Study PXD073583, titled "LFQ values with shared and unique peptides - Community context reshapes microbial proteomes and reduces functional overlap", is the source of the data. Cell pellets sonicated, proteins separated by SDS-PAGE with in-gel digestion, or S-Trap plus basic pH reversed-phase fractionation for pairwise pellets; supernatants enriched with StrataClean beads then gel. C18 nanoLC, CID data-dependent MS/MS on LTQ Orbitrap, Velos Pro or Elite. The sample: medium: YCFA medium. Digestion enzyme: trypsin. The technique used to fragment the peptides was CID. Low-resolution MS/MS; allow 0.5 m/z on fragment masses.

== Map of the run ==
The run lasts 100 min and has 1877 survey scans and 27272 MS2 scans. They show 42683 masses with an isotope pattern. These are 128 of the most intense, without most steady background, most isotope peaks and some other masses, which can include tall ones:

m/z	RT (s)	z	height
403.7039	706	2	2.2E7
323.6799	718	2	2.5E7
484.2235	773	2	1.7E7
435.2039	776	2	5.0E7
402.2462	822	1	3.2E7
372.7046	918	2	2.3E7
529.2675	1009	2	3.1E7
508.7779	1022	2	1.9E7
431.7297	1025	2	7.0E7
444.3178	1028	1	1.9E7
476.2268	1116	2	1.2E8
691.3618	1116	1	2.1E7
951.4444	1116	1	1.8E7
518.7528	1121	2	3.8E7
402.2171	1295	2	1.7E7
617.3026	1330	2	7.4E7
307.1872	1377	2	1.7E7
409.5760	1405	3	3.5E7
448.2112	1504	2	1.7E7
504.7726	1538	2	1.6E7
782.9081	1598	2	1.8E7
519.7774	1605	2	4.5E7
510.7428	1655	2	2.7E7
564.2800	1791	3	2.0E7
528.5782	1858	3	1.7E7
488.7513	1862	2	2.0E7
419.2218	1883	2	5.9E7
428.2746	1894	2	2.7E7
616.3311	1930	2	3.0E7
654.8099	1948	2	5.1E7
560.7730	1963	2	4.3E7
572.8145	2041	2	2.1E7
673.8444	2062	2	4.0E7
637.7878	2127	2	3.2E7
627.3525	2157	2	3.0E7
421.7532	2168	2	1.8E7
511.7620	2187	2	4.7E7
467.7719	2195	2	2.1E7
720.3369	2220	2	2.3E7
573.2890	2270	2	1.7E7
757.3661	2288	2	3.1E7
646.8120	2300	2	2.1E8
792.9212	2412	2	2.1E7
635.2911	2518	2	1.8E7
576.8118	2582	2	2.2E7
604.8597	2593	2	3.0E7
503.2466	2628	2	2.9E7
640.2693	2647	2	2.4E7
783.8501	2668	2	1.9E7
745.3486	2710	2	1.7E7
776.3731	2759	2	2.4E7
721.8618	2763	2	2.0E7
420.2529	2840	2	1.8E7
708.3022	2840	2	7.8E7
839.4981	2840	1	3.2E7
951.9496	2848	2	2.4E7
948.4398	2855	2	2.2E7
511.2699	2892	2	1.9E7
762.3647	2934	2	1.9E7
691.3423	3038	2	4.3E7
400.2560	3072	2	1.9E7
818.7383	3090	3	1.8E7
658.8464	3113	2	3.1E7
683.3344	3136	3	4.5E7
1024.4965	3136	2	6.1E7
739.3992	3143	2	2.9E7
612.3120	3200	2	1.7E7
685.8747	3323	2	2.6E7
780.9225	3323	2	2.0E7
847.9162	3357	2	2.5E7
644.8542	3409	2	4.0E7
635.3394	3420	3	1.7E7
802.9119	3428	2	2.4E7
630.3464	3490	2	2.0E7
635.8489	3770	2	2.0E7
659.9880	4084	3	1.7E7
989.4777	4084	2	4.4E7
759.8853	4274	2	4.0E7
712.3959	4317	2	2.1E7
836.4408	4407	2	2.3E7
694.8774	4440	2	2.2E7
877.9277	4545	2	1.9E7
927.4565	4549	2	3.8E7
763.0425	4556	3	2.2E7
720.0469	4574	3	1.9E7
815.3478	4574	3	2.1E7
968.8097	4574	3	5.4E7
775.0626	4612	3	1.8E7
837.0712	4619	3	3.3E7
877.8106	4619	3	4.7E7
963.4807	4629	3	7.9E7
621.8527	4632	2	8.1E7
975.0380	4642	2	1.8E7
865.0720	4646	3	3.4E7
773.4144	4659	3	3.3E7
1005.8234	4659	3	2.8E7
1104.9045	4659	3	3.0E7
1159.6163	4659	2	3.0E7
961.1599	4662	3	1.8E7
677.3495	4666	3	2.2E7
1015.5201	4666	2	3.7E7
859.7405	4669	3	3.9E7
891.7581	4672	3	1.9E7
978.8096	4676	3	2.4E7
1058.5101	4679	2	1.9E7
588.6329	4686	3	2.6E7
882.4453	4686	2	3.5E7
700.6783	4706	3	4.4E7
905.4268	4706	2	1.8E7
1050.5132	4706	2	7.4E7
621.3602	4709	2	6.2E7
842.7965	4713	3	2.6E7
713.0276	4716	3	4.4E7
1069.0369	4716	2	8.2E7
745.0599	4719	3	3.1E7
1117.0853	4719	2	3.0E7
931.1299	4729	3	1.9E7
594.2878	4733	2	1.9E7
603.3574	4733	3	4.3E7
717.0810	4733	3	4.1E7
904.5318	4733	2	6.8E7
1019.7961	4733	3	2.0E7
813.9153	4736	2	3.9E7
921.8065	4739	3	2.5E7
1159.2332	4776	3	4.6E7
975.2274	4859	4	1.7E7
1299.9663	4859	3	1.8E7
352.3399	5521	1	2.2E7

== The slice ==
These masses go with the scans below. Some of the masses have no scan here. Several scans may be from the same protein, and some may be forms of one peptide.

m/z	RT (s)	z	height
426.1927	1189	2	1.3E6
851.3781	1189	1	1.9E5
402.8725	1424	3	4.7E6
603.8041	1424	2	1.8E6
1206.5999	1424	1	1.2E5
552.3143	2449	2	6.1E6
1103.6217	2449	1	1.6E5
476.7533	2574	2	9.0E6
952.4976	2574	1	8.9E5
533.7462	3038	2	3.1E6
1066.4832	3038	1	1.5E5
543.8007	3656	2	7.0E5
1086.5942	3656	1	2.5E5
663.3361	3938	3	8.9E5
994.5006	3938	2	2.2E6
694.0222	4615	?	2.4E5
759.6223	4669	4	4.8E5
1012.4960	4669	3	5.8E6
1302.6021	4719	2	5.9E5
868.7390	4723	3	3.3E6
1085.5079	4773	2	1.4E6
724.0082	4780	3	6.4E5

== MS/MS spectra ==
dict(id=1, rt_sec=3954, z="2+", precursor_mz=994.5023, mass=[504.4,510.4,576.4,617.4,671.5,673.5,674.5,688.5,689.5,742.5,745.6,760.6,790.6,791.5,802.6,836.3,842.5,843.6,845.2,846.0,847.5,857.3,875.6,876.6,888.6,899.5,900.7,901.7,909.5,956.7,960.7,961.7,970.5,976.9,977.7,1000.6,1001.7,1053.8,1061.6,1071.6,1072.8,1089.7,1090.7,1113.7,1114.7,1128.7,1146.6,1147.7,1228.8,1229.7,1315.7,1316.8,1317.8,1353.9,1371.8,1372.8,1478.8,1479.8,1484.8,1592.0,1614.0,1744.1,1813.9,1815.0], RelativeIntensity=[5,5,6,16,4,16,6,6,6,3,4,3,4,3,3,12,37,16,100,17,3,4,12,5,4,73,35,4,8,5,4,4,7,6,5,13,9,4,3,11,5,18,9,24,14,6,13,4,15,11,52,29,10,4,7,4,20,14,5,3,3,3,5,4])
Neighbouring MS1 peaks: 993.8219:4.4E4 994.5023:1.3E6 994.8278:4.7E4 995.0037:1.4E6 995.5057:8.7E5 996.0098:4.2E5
Marked peaks: 845.2 -> y16 2+, 899.5 -> y9, 1315.7 -> y13, 842.5 -> y8, 900.7 -> y9 isotope, 1316.8 -> y13 isotope, 1113.7 -> y11, 1478.8 -> y14, 1089.7 -> b10, 843.6 -> y8 isotope, 617.4 -> y5, 673.5 -> b6, 1228.8 -> y12, 1479.8 -> y14 isotope, 1114.7 -> y11 isotope, 1146.6 -> b11, 1000.6 -> y10, 875.6 -> b8, 836.3 -> y16-H2O 2+, 1229.7 -> y12 isotope, 1071.6 -> b10-H2O, 1090.7 -> b10 isotope, 1001.7 -> y10 isotope, 909.5 -> y17 2+, 970.5 -> b9-H2O, 1371.8 -> b14, 688.5 -> y6, 1128.7 -> b11-H2O, 674.5 -> b6 isotope, 876.6 -> b8 isotope, 1813.9 -> b18, 504.4 -> y4, 510.4 -> b5, 1072.8 -> b10-H2O isotope, 1484.8 -> b15, 671.5 -> y6-NH3, 745.6 -> y7, 1147.7 -> b11 isotope, 1353.9 -> b14-H2O, 1372.8 -> b14 isotope, 1815.0 -> b18 isotope, 1592.0 -> y15, 847.5 -> a8, 742.5 -> b7-H2O, 1614.0 -> b16, 760.6 -> b7, 1061.6 -> a10
ID: LGEPLYSDITGPGALEEAR
P(correct): 99%
Source protein: Condensation domain-containing protein (SAMN02745229_02180, A0A1M5ZDZ8, Butyrivibrio fibrisolvens)

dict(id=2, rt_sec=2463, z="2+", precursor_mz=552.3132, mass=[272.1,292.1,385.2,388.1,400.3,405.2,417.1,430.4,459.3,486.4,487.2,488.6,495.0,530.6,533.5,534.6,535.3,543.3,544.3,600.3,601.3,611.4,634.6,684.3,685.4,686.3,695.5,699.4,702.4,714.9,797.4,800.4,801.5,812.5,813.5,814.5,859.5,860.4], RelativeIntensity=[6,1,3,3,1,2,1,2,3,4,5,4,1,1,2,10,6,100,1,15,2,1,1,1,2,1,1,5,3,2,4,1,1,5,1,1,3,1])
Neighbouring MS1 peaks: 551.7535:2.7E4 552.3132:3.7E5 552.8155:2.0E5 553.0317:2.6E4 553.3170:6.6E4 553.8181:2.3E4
Marked peaks: 543.3 -> precursor-H2O 2+, 600.3 -> y5, 272.1 -> y2, 487.2 -> b4-NH3, 699.4 -> y6, 812.5 -> y7, 388.1 -> b3-NH3, 702.4 -> b6-NH3, 385.2 -> y3, 813.5 -> y7 isotope
ID: QYLVNTLPR
P(correct): 99%
Source protein: Condensation domain-containing protein (SAMN02745229_02180, A0A1M5ZDZ8, Butyrivibrio fibrisolvens)

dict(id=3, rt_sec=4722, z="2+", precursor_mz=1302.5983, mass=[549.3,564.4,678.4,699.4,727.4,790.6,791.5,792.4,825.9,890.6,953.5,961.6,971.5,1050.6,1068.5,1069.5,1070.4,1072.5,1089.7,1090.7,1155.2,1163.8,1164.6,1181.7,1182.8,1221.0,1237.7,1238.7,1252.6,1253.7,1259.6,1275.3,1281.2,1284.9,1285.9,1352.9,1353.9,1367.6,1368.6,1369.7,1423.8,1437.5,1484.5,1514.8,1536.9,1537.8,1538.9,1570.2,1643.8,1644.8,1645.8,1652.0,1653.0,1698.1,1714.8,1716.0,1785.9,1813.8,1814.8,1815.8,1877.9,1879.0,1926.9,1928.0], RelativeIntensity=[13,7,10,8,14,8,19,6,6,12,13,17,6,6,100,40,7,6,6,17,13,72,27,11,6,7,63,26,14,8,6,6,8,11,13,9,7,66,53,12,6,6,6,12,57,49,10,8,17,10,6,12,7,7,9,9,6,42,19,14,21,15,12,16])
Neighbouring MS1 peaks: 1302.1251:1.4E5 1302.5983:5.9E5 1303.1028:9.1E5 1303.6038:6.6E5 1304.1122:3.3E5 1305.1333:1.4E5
Marked peaks: 1068.5 -> b8, 1163.8 -> y20 2+, 1367.6 -> b11, 1237.7 -> y11, 1536.9 -> y14, 1368.6 -> b11 isotope, 1537.8 -> y14 isotope, 1813.8 -> b15, 1069.5 -> b8 isotope, 1164.6 -> b9-NH3, 1238.7 -> y11 isotope, 1877.9 -> y17, 1814.8 -> b15 isotope, 791.5 -> y7, 1643.8 -> b13, 1090.7 -> y10, 961.6 -> y9, 1928.0 -> b16 isotope, 1879.0 -> y17 isotope, 727.4 -> b5, 1252.6 -> b10, 549.3 -> y5, 953.5 -> b7, 1652.0 -> y15, 1926.9 -> b16, 1514.8 -> b12, 890.6 -> y8, 1181.7 -> b9, 678.4 -> y6, 1644.8 -> b13 isotope, 1716.0 -> b14 isotope, 1714.8 -> b14, 1352.9 -> y12, 1253.7 -> b10 isotope, 699.4 -> a5, 1353.9 -> y12 isotope, 564.4 -> b4, 1653.0 -> y15 isotope, 1182.8 -> b9 isotope, 1785.9 -> a15, 1050.6 -> b8-H2O, 1423.8 -> y13, 792.4 -> y7 isotope
ID: YDREYPEDLADFEAVLESDLSK
P(correct): 99%
Source protein: Condensation domain-containing protein (SAMN02745229_02180, A0A1M5ZDZ8, Butyrivibrio fibrisolvens)

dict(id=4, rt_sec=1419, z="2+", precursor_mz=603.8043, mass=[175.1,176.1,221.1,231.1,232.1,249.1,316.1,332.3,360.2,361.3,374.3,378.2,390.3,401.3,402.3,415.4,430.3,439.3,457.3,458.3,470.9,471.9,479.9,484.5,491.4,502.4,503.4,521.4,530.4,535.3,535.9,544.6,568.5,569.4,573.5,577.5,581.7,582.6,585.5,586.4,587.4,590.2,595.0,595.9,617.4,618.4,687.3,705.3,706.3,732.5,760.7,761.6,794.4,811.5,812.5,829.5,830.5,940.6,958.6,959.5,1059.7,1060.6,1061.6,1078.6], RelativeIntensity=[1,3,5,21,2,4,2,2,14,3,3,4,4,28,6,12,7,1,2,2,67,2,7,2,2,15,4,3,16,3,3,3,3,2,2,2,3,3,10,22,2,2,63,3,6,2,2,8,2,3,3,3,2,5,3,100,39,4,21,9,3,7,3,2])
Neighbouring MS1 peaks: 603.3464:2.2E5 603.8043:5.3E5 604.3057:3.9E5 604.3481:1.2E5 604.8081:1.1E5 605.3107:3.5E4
Marked peaks: 829.5 -> y8, 470.9 -> y9-H2O 2+, 595.0 -> precursor-H2O 2+, 830.5 -> y8 isotope, 231.1 -> b2-H2O, 958.6 -> y9, 530.4 -> y10 2+, 502.4 -> y5, 360.2 -> b3-H2O, 415.4 -> y8 2+, 959.5 -> y9 isotope, 705.3 -> b6, 479.9 -> y9 2+, 1060.6 -> b10, 617.4 -> y6, 221.1 -> a2, 811.5 -> y8-H2O, 940.6 -> y9-H2O, 378.2 -> b3, 249.1 -> b2, 503.4 -> y5 isotope, 732.5 -> y7, 361.3 -> b3-H2O isotope, 1061.6 -> b10 isotope, 374.3 -> y4, 1059.7 -> y10, 457.3 -> b4-H2O, 687.3 -> b6-H2O, 706.3 -> b6 isotope, 618.4 -> y6 isotope
ID: FTEPDDKGGIK
P(correct): 99%
Source protein: Condensation domain-containing protein (SAMN02745229_02180, A0A1M5ZDZ8, Butyrivibrio fibrisolvens)

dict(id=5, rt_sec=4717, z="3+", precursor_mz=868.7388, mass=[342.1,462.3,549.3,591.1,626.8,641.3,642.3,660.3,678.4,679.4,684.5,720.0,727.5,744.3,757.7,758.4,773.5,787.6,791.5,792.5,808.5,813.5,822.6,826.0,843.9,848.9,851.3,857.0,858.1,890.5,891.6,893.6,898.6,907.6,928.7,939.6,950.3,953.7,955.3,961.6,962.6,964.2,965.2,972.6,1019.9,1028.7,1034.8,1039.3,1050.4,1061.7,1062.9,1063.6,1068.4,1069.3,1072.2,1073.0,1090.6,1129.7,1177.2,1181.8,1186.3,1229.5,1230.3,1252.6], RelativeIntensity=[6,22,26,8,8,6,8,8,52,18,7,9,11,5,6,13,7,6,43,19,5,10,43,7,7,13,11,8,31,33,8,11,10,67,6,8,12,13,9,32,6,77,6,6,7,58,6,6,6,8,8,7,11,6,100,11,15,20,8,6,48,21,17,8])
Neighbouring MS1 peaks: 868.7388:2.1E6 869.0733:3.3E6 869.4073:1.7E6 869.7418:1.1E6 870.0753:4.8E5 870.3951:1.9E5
The same neutral mass as scan 3, at another charge and at about the same time. The peaks in common include scan 3's b8, b10, y5, y6, y7, y8, y9 and y10.
Marked peaks: 1072.2 -> b18 2+, 964.2 -> b16 2+, 907.6 -> b15 2+, 1028.7 -> b17 2+, 678.4 -> y6, 1186.3 -> b20 2+, 791.5 -> y7, 822.6 -> b13 2+, 890.5 -> y8, 961.6 -> y9, 858.1 -> b14 2+, 549.3 -> y5, 462.3 -> y4, 1229.5 -> b21 2+, 1129.7 -> b19 2+, 792.5 -> y7 isotope, 679.4 -> y6 isotope, 1090.6 -> y10, 848.9 -> b14-H2O 2+, 727.5 -> b5, 1068.4 -> b8, 898.6 -> b15-H2O 2+, 813.5 -> b13-H2O 2+, 626.8 -> b10 2+, 891.6 -> y8 isotope, 1252.6 -> b10, 1177.2 -> b20-H2O 2+, 660.3 -> y6-H2O, 939.6 -> y17 2+, 684.5 -> b11 2+, 773.5 -> y7-H2O, 1050.4 -> b8-H2O, 1069.3 -> b8 isotope, 962.6 -> y9 isotope
ID: YDREYPEDLADFEAVLESDLSK
P(correct): 99%
Source protein: Condensation domain-containing protein (SAMN02745229_02180, A0A1M5ZDZ8, Butyrivibrio fibrisolvens)

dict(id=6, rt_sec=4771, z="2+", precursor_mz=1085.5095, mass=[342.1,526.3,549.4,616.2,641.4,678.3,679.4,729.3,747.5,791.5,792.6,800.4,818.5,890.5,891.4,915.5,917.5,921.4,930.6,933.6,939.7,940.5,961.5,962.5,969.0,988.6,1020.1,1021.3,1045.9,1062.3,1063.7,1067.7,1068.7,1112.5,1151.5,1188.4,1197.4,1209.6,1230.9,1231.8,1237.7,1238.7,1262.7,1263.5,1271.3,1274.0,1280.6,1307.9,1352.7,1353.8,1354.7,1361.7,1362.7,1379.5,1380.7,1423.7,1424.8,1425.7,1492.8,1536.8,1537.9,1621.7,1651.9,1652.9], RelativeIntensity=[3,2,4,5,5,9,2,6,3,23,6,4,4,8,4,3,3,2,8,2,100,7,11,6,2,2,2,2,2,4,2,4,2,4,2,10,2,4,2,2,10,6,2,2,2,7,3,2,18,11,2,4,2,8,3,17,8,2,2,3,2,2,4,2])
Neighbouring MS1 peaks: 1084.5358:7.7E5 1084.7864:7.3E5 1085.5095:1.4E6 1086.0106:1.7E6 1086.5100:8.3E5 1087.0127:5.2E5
Compared with scan 3, this peptide measures about 434.18 Da lighter. The peaks in common include that scan's y7, y8, y9, y11, y12, y13, y14 and y15. Shifted by that mass: scan 3's b9 to 747.5 (b6 here), b10 to 818.5 (b7 here), b13 to 1209.6 (b10 here), b14 to 1280.6 (b11 here), b15 to 1379.5 (b12 here).
Marked peaks: 939.7 -> y17 2+, 791.5 -> y7, 1352.7 -> y12, 1423.7 -> y13, 1353.8 -> y12 isotope, 961.5 -> y9, 1237.7 -> y11, 678.3 -> y6, 1424.8 -> y13 isotope, 890.5 -> y8, 1379.5 -> b12, 729.3 -> b6-H2O, 792.6 -> y7 isotope, 1238.7 -> y11 isotope, 962.5 -> y9 isotope, 616.2 -> b5-H2O, 1209.6 -> b10, 800.4 -> b7-H2O, 818.5 -> b7, 891.4 -> y8 isotope, 1651.9 -> y15, 549.4 -> y5, 1361.7 -> b12-H2O, 1280.6 -> b11, 1536.8 -> y14, 747.5 -> b6, 915.5 -> b8-H2O, 1380.7 -> b12 isotope, 1621.7 -> b14, 1492.8 -> b13, 1652.9 -> y15 isotope, 1537.9 -> y14 isotope, 679.4 -> y6 isotope, 1362.7 -> b12-H2O isotope
ID: EYPEDLADFEAVLESDLSK
P(correct): 99%
Source protein: Condensation domain-containing protein (SAMN02745229_02180, A0A1M5ZDZ8, Butyrivibrio fibrisolvens)

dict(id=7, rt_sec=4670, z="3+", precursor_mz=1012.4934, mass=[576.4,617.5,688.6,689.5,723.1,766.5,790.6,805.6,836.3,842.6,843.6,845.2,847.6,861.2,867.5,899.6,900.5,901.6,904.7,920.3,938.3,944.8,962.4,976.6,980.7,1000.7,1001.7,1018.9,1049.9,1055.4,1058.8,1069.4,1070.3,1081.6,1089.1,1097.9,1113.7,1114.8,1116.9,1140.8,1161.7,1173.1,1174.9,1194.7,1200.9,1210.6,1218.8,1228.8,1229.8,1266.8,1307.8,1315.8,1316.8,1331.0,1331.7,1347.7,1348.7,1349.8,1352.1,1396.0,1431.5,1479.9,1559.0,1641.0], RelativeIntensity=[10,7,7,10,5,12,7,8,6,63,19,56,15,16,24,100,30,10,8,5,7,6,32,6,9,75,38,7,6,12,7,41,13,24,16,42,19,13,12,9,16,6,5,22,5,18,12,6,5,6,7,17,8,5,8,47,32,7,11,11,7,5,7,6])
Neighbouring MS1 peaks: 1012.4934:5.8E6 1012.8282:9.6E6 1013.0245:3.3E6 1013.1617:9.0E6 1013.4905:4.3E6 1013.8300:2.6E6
Relative to scan 1, this peptide measures about 1047.47 Da heavier. The peaks in common include scan 1's y6, y8, y9, y10, y11, y12, y13 and y16 2+.
Marked peaks: 899.6 -> y9, 1000.7 -> y10, 842.6 -> y8, 845.2 -> y16 2+, 1347.7 -> b11, 1097.9 -> b19 2+, 1069.4 -> b18 2+, 1001.7 -> y10 isotope, 1348.7 -> b11 isotope, 962.4 -> b16 2+, 900.5 -> y9 isotope, 1113.7 -> y11, 843.6 -> y8 isotope, 1315.8 -> y13, 1161.7 -> b9, 861.2 -> b14 2+, 1114.8 -> y11 isotope, 1218.8 -> b10, 1396.0 -> b25 2+, 1352.1 -> y25 2+, 1316.8 -> y13 isotope, 904.7 -> b15 2+, 805.6 -> b6, 938.3 -> y18 2+, 1431.5 -> b26 2+, 1018.9 -> b17 2+, 1058.8 -> y20 2+, 688.6 -> y6, 617.5 -> y5, 1228.8 -> y12, 1266.8 -> b23 2+, 1049.9 -> y20-H2O 2+, 1173.1 -> y22 2+, 1229.8 -> y12 isotope, 723.1 -> b12 2+, 1174.9 -> b21 2+
ID: FWDDQLDKLGEPLYSDITGPGALEEAR
P(correct): 99%
Source protein: Condensation domain-containing protein (SAMN02745229_02180, A0A1M5ZDZ8, Butyrivibrio fibrisolvens)

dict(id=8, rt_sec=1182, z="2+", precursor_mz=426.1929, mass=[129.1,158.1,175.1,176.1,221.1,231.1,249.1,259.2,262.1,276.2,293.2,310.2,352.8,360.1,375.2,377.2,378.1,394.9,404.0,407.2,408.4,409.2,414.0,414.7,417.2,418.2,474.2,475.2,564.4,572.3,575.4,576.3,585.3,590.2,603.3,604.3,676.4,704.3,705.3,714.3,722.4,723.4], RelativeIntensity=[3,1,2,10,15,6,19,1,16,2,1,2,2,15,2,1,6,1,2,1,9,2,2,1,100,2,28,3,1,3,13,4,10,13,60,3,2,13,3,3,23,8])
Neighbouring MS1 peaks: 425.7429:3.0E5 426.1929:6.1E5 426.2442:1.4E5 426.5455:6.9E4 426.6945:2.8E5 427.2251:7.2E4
Against scan 4, this peptide measures about 355.22 Da lighter. Shared peaks include scan 4's b2 and b3. Shifted by that mass: that scan's y6 to 262.1 (y2 here), y7 to 377.2 (y3 here), y8 to 474.2 (y4 here), y9 to 603.3 (y5 here), y10 to 704.3 (y6 here).
Marked peaks: 417.2 -> precursor-H2O 2+, 603.3 -> y5, 474.2 -> y4, 249.1 -> b2, 262.1 -> y2, 221.1 -> a2, 360.1 -> y3-NH3 or b3-H2O, 590.2 -> b5, 704.3 -> y6, 585.3 -> y5-H2O, 231.1 -> b2-H2O, 378.1 -> b3, 604.3 -> y5 isotope, 475.2 -> b4, 572.3 -> b5-H2O, 129.1 -> y1-H2O, 377.2 -> y3
ID: FTEPDDK
P(correct): 99%
Source protein: Condensation domain-containing protein (SAMN02745229_02180, A0A1M5ZDZ8, Butyrivibrio fibrisolvens)

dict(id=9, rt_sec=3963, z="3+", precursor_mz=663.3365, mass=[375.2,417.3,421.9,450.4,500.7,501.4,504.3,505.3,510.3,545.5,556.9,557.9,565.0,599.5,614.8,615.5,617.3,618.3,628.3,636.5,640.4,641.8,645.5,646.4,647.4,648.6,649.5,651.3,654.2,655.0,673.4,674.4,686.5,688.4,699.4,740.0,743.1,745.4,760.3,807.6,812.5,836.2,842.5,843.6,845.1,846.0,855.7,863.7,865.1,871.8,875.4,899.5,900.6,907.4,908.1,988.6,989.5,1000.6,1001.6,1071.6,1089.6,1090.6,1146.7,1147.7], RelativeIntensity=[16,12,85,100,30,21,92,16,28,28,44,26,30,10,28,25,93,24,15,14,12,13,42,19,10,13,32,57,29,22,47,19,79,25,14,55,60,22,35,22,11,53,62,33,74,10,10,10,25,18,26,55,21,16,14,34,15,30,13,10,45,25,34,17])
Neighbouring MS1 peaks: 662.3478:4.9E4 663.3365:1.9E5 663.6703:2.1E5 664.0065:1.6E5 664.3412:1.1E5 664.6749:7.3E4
Same neutral mass as scan 1, at another charge and at about the same time. Shared peaks include scan 1's y4, y5, y6, y7, y8, y9, y10 and y16 2+.
Marked peaks: 450.4 -> y9 2+, 617.3 -> y5, 504.3 -> y4, 421.9 -> y8 2+, 686.5 -> b14 2+, 845.1 -> y16 2+, 842.5 -> y8, 743.1 -> b15 2+, 651.3 -> b13 2+, 740.0 -> y14 2+, 899.5 -> y9, 673.4 -> b6, 1089.6 -> b10, 760.3 -> b7, 988.6 -> b9, 1146.7 -> b11, 843.6 -> y8 isotope, 565.0 -> b11-H2O 2+, 500.7 -> y10 2+, 1000.6 -> y10, 545.5 -> b10 2+, 510.3 -> b5, 614.8 -> y12 2+, 875.4 -> b8, 1090.6 -> b10 isotope, 688.4 -> y6, 618.3 -> y5 isotope, 807.6 -> b16 2+, 745.4 -> y7, 900.6 -> y9 isotope, 674.4 -> b6 isotope, 1147.7 -> b11 isotope, 505.3 -> y4 isotope, 375.2 -> y3, 989.5 -> b9 isotope, 1001.6 -> y10 isotope, 1071.6 -> b10-H2O
ID: LGEPLYSDITGPGALEEAR
P(correct): 99%
Source protein: Condensation domain-containing protein (SAMN02745229_02180, A0A1M5ZDZ8, Butyrivibrio fibrisolvens)

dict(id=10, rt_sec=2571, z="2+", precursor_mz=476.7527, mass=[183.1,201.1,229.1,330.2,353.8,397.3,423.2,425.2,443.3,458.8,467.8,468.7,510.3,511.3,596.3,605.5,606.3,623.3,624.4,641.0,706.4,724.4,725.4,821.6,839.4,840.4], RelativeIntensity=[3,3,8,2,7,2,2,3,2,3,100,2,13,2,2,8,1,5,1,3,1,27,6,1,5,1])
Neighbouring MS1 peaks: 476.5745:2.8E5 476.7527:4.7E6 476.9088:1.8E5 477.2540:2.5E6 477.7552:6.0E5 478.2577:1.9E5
Marked peaks: 467.8 -> precursor-H2O 2+, 724.4 -> y6, 510.3 -> y4, 229.1 -> b2, 353.8 -> y6-H2O 2+, 725.4 -> y6 isotope, 623.3 -> y5, 839.4 -> y7, 425.2 -> b4-H2O, 201.1 -> a2, 330.2 -> b3, 511.3 -> y4 isotope, 443.3 -> b4, 423.2 -> y3, 840.4 -> y7 isotope, 624.4 -> y5 isotope
ID: LDTISFEK
P(correct): 99%
Source protein: Condensation domain-containing protein (SAMN02745229_02180, A0A1M5ZDZ8, Butyrivibrio fibrisolvens)

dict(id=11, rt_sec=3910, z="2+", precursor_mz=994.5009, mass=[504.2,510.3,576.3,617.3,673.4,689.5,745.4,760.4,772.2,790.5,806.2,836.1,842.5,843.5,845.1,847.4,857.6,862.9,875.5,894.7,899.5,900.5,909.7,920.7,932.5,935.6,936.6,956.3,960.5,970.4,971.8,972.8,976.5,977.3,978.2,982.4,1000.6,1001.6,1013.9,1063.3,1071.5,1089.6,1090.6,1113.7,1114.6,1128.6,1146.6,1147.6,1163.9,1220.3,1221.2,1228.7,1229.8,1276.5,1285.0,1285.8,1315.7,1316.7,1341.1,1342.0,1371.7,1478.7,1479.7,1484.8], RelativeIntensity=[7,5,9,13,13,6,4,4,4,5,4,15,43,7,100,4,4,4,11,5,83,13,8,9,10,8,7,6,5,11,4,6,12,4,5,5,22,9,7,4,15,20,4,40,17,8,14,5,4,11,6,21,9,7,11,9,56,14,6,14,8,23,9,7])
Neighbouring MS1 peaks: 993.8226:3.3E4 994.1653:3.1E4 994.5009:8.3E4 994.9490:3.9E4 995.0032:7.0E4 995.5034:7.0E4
Same neutral mass as scan 9, in a different charge state. Recurring here: that scan's b11, y4, y5, y7, y8, y9, y10 and y16 2+.
Marked peaks: 845.1 -> y16 2+, 899.5 -> y9, 1315.7 -> y13, 842.5 -> y8, 1113.7 -> y11, 1478.7 -> y14, 1000.6 -> y10, 1228.7 -> y12, 1089.6 -> b10, 1114.6 -> y11 isotope, 1071.5 -> b10-H2O, 836.1 -> y16-H2O 2+, 1146.6 -> b11, 1316.7 -> y13 isotope, 617.3 -> y5, 673.4 -> b6, 900.5 -> y9 isotope, 875.5 -> b8, 1479.7 -> y14 isotope, 1001.6 -> y10 isotope, 1229.8 -> y12 isotope, 1371.7 -> b14, 909.7 -> y17 2+, 1128.6 -> b11-H2O, 843.5 -> y8 isotope, 504.2 -> y4, 1484.8 -> b15, 510.3 -> b5, 1147.6 -> b11 isotope, 760.4 -> b7, 745.4 -> y7, 857.6 -> b8-H2O, 1090.6 -> b10 isotope, 847.4 -> a8
ID: LGEPLYSDITGPGALEEAR
P(correct): 99%
Source protein: Condensation domain-containing protein (SAMN02745229_02180, A0A1M5ZDZ8, Butyrivibrio fibrisolvens)

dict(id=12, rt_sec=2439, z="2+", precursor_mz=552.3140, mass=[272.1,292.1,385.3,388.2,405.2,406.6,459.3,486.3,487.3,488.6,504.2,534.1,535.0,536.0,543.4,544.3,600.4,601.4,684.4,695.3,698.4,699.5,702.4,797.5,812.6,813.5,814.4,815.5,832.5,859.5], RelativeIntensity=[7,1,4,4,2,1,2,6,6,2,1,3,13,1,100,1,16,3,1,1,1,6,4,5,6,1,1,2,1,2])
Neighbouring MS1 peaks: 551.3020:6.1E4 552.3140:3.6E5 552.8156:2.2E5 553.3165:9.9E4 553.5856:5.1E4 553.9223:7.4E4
The same precursor as scan 2 and at about the same time. The peaks in common include scan 2's y2, y3, y5, y6 and y7.
Marked peaks: 543.4 -> precursor-H2O 2+, 600.4 -> y5, 272.1 -> y2, 699.5 -> y6, 812.6 -> y7, 487.3 -> b4-NH3, 388.2 -> b3-NH3, 702.4 -> b6-NH3, 385.3 -> y3, 405.2 -> b3, 813.5 -> y7 isotope, 832.5 -> b7
ID: QYLVNTLPR
P(correct): 99%
Source protein: Condensation domain-containing protein (SAMN02745229_02180, A0A1M5ZDZ8, Butyrivibrio fibrisolvens)

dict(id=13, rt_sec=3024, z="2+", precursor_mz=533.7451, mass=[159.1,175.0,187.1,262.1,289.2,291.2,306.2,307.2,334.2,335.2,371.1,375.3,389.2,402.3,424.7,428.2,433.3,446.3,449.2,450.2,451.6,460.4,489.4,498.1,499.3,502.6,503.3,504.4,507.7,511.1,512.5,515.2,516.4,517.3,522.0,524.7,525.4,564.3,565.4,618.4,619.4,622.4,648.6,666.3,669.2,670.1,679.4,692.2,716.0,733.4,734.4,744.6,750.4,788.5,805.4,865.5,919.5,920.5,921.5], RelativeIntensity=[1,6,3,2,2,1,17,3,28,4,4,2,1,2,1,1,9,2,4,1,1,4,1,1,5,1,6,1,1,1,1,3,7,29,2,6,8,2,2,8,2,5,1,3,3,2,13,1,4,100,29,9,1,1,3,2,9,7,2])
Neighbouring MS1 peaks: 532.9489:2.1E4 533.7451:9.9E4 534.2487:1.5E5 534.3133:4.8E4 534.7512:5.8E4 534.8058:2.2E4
Marked peaks: 733.4 -> y6, 734.4 -> y6 isotope, 334.2 -> b2, 306.2 -> a2, 919.5 -> y7, 618.4 -> y5, 920.5 -> b7, 503.3 -> y4, 449.2 -> b3, 460.4 -> y7 2+, 805.4 -> b6, 262.1 -> y2, 619.4 -> y5 isotope, 564.3 -> b4, 921.5 -> b7 isotope, 504.4 -> y4 isotope, 450.2 -> b3 isotope
ID: FWDDQLDK
P(correct): 99%
Source protein: Condensation domain-containing protein (SAMN02745229_02180, A0A1M5ZDZ8, Butyrivibrio fibrisolvens)

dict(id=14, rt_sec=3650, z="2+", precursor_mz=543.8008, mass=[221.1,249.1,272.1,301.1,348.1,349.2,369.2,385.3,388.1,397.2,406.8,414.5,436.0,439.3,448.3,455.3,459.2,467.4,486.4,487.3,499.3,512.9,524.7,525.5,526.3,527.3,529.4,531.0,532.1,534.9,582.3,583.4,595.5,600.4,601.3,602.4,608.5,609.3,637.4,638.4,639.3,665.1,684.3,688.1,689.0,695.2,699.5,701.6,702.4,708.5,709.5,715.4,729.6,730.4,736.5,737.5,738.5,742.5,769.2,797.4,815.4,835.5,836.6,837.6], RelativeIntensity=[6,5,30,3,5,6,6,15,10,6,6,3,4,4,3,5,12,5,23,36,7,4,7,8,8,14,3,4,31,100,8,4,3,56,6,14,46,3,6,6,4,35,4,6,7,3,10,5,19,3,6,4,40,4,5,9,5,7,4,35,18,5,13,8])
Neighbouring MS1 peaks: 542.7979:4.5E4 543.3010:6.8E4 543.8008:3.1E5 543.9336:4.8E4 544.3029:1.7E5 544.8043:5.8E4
Compared with scan 2, this peptide measures about 17.02 Da lighter. The peaks in common include that scan's y2, y3, y5 and y6.
Marked peaks: 534.9 -> precursor-H2O 2+, 600.4 -> y5, 487.3 -> b4, 797.4 -> b7-H2O, 272.1 -> y2, 486.4 -> y4, 702.4 -> b6, 815.4 -> b7, 385.3 -> y3, 388.1 -> b3, 699.5 -> y6, 582.3 -> y5-H2O, 601.3 -> b5, 684.3 -> b6-H2O
ID: [-17.0265]-QYLVNTLPR
P(correct): 99%
Source protein: Condensation domain-containing protein (SAMN02745229_02180, A0A1M5ZDZ8, Butyrivibrio fibrisolvens)

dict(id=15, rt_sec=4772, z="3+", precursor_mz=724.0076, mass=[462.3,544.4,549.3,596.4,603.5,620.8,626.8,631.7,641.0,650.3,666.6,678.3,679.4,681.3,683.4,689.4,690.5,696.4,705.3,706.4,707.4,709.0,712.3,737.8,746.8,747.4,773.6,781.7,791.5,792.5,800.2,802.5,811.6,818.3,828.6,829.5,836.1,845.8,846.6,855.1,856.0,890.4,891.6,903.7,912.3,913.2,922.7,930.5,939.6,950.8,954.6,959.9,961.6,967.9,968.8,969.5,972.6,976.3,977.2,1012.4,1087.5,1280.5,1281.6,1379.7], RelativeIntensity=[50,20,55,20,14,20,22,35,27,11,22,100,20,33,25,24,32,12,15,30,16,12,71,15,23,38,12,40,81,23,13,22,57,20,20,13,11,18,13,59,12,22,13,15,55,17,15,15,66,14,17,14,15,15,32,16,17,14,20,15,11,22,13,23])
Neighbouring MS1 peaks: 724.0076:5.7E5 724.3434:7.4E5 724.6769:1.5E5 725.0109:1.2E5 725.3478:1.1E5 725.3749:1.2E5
The same neutral mass as scan 6, at another charge and at about the same time. The peaks in common include that scan's b11, b12, y5, y6, y7, y8, y9 and y17 2+.
Marked peaks: 678.3 -> y6, 791.5 -> y7, 712.3 -> y13 2+, 939.6 -> y17 2+, 855.1 -> b15 2+, 811.6 -> b14 2+, 549.3 -> y5, 912.3 -> b16 2+, 462.3 -> y4, 681.3 -> b12-H2O 2+, 690.5 -> b12 2+, 968.8 -> b17 2+, 641.0 -> b11 2+, 746.8 -> b13 2+, 1379.7 -> b12, 792.5 -> y7 isotope, 802.5 -> b14-H2O 2+, 890.4 -> y8, 1280.5 -> b11, 679.4 -> y6 isotope, 818.3 -> b7, 596.4 -> b10-H2O 2+, 961.6 -> y9, 891.6 -> y8 isotope, 1281.6 -> b11 isotope
ID: EYPEDLADFEAVLESDLSK
P(correct): 99%
Source protein: Condensation domain-containing protein (SAMN02745229_02180, A0A1M5ZDZ8, Butyrivibrio fibrisolvens)

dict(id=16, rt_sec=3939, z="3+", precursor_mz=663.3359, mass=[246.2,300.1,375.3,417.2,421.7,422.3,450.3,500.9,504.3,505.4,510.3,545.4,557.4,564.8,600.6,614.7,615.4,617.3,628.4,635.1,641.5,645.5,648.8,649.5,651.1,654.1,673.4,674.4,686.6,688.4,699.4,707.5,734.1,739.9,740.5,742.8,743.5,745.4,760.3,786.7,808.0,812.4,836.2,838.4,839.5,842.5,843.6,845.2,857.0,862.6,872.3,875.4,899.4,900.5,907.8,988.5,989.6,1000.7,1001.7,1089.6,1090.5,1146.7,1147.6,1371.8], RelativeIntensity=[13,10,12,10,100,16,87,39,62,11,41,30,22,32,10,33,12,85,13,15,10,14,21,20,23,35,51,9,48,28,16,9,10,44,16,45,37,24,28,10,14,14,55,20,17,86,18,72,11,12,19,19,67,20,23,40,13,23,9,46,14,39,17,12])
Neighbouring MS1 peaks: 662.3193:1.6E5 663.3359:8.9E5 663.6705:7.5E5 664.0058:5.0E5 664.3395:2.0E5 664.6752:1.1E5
The same neutral mass as scan 11, at another charge and at about the same time. The peaks in common include that scan's b14, y4, y5, y7, y8, y9, y10 and y16 2+.
Marked peaks: 421.7 -> y8 2+, 450.3 -> y9 2+, 842.5 -> y8, 617.3 -> y5, 845.2 -> y16 2+, 899.4 -> y9, 504.3 -> y4, 673.4 -> b6, 686.6 -> b14 2+, 1089.6 -> b10, 742.8 -> b15 2+, 739.9 -> y14 2+, 510.3 -> b5, 988.5 -> b9, 1146.7 -> b11, 500.9 -> y10 2+, 614.7 -> y12 2+, 564.8 -> b11-H2O 2+, 545.4 -> b10 2+, 760.3 -> b7, 688.4 -> y6, 745.4 -> y7, 1000.7 -> y10, 651.1 -> b13 2+, 907.8 -> b18 2+, 557.4 -> y11 2+, 649.5 -> y13-H2O 2+, 900.5 -> y9 isotope, 875.4 -> b8, 843.6 -> y8 isotope, 1147.6 -> b11 isotope, 1090.5 -> b10 isotope, 989.6 -> b9 isotope, 246.2 -> y2, 1371.8 -> b14, 375.3 -> y3, 505.4 -> y4 isotope, 300.1 -> b3, 734.1 -> b15-H2O 2+, 1001.7 -> y10 isotope, 674.4 -> b6 isotope
ID: LGEPLYSDITGPGALEEAR
P(correct): 99%
Source protein: Condensation domain-containing protein (SAMN02745229_02180, A0A1M5ZDZ8, Butyrivibrio fibrisolvens)

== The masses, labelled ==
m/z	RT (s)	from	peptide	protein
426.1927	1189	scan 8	FTEPDDK	Condensation domain-containing protein (A0A1M5ZDZ8)
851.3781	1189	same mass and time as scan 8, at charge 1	FTEPDDK	Condensation domain-containing protein (A0A1M5ZDZ8)
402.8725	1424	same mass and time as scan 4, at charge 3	FTEPDDKGGIK	Condensation domain-containing protein (A0A1M5ZDZ8)
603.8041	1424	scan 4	FTEPDDKGGIK	Condensation domain-containing protein (A0A1M5ZDZ8)
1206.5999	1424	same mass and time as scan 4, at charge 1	FTEPDDKGGIK	Condensation domain-containing protein (A0A1M5ZDZ8)
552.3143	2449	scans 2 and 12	QYLVNTLPR	Condensation domain-containing protein (A0A1M5ZDZ8)
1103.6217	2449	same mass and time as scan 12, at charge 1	QYLVNTLPR	Condensation domain-containing protein (A0A1M5ZDZ8)
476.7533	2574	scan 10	LDTISFEK	Condensation domain-containing protein (A0A1M5ZDZ8)
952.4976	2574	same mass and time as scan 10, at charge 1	LDTISFEK	Condensation domain-containing protein (A0A1M5ZDZ8)
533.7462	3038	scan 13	FWDDQLDK	Condensation domain-containing protein (A0A1M5ZDZ8)
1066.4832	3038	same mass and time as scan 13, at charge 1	FWDDQLDK	Condensation domain-containing protein (A0A1M5ZDZ8)
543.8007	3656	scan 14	[-17.0265]-QYLVNTLPR	Condensation domain-containing protein (A0A1M5ZDZ8)
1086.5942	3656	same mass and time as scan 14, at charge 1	[-17.0265]-QYLVNTLPR	Condensation domain-containing protein (A0A1M5ZDZ8)
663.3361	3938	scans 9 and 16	LGEPLYSDITGPGALEEAR	Condensation domain-containing protein (A0A1M5ZDZ8)
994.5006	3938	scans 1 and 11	LGEPLYSDITGPGALEEAR	Condensation domain-containing protein (A0A1M5ZDZ8)
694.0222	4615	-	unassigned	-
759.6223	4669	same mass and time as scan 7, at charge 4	FWDDQLDKLGEPLYSDITGPGALEEAR	Condensation domain-containing protein (A0A1M5ZDZ8)
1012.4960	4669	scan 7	FWDDQLDKLGEPLYSDITGPGALEEAR	Condensation domain-containing protein (A0A1M5ZDZ8)
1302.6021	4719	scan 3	YDREYPEDLADFEAVLESDLSK	Condensation domain-containing protein (A0A1M5ZDZ8)
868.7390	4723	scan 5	YDREYPEDLADFEAVLESDLSK	Condensation domain-containing protein (A0A1M5ZDZ8)
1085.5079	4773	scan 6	EYPEDLADFEAVLESDLSK	Condensation domain-containing protein (A0A1M5ZDZ8)
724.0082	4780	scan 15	EYPEDLADFEAVLESDLSK	Condensation domain-containing protein (A0A1M5ZDZ8)

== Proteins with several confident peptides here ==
- Scans 1, 2, 3, 4, 5, 6, 7, 8, 9, 10, 11, 12, 13, 14, 15 and 16: 9 peptides of Condensation domain-containing protein (SAMN02745229_02180, A0A1M5ZDZ8, Butyrivibrio fibrisolvens). These scans cover residues 62-81, 88-95, 160-181 and 194-220 of its 461 residues.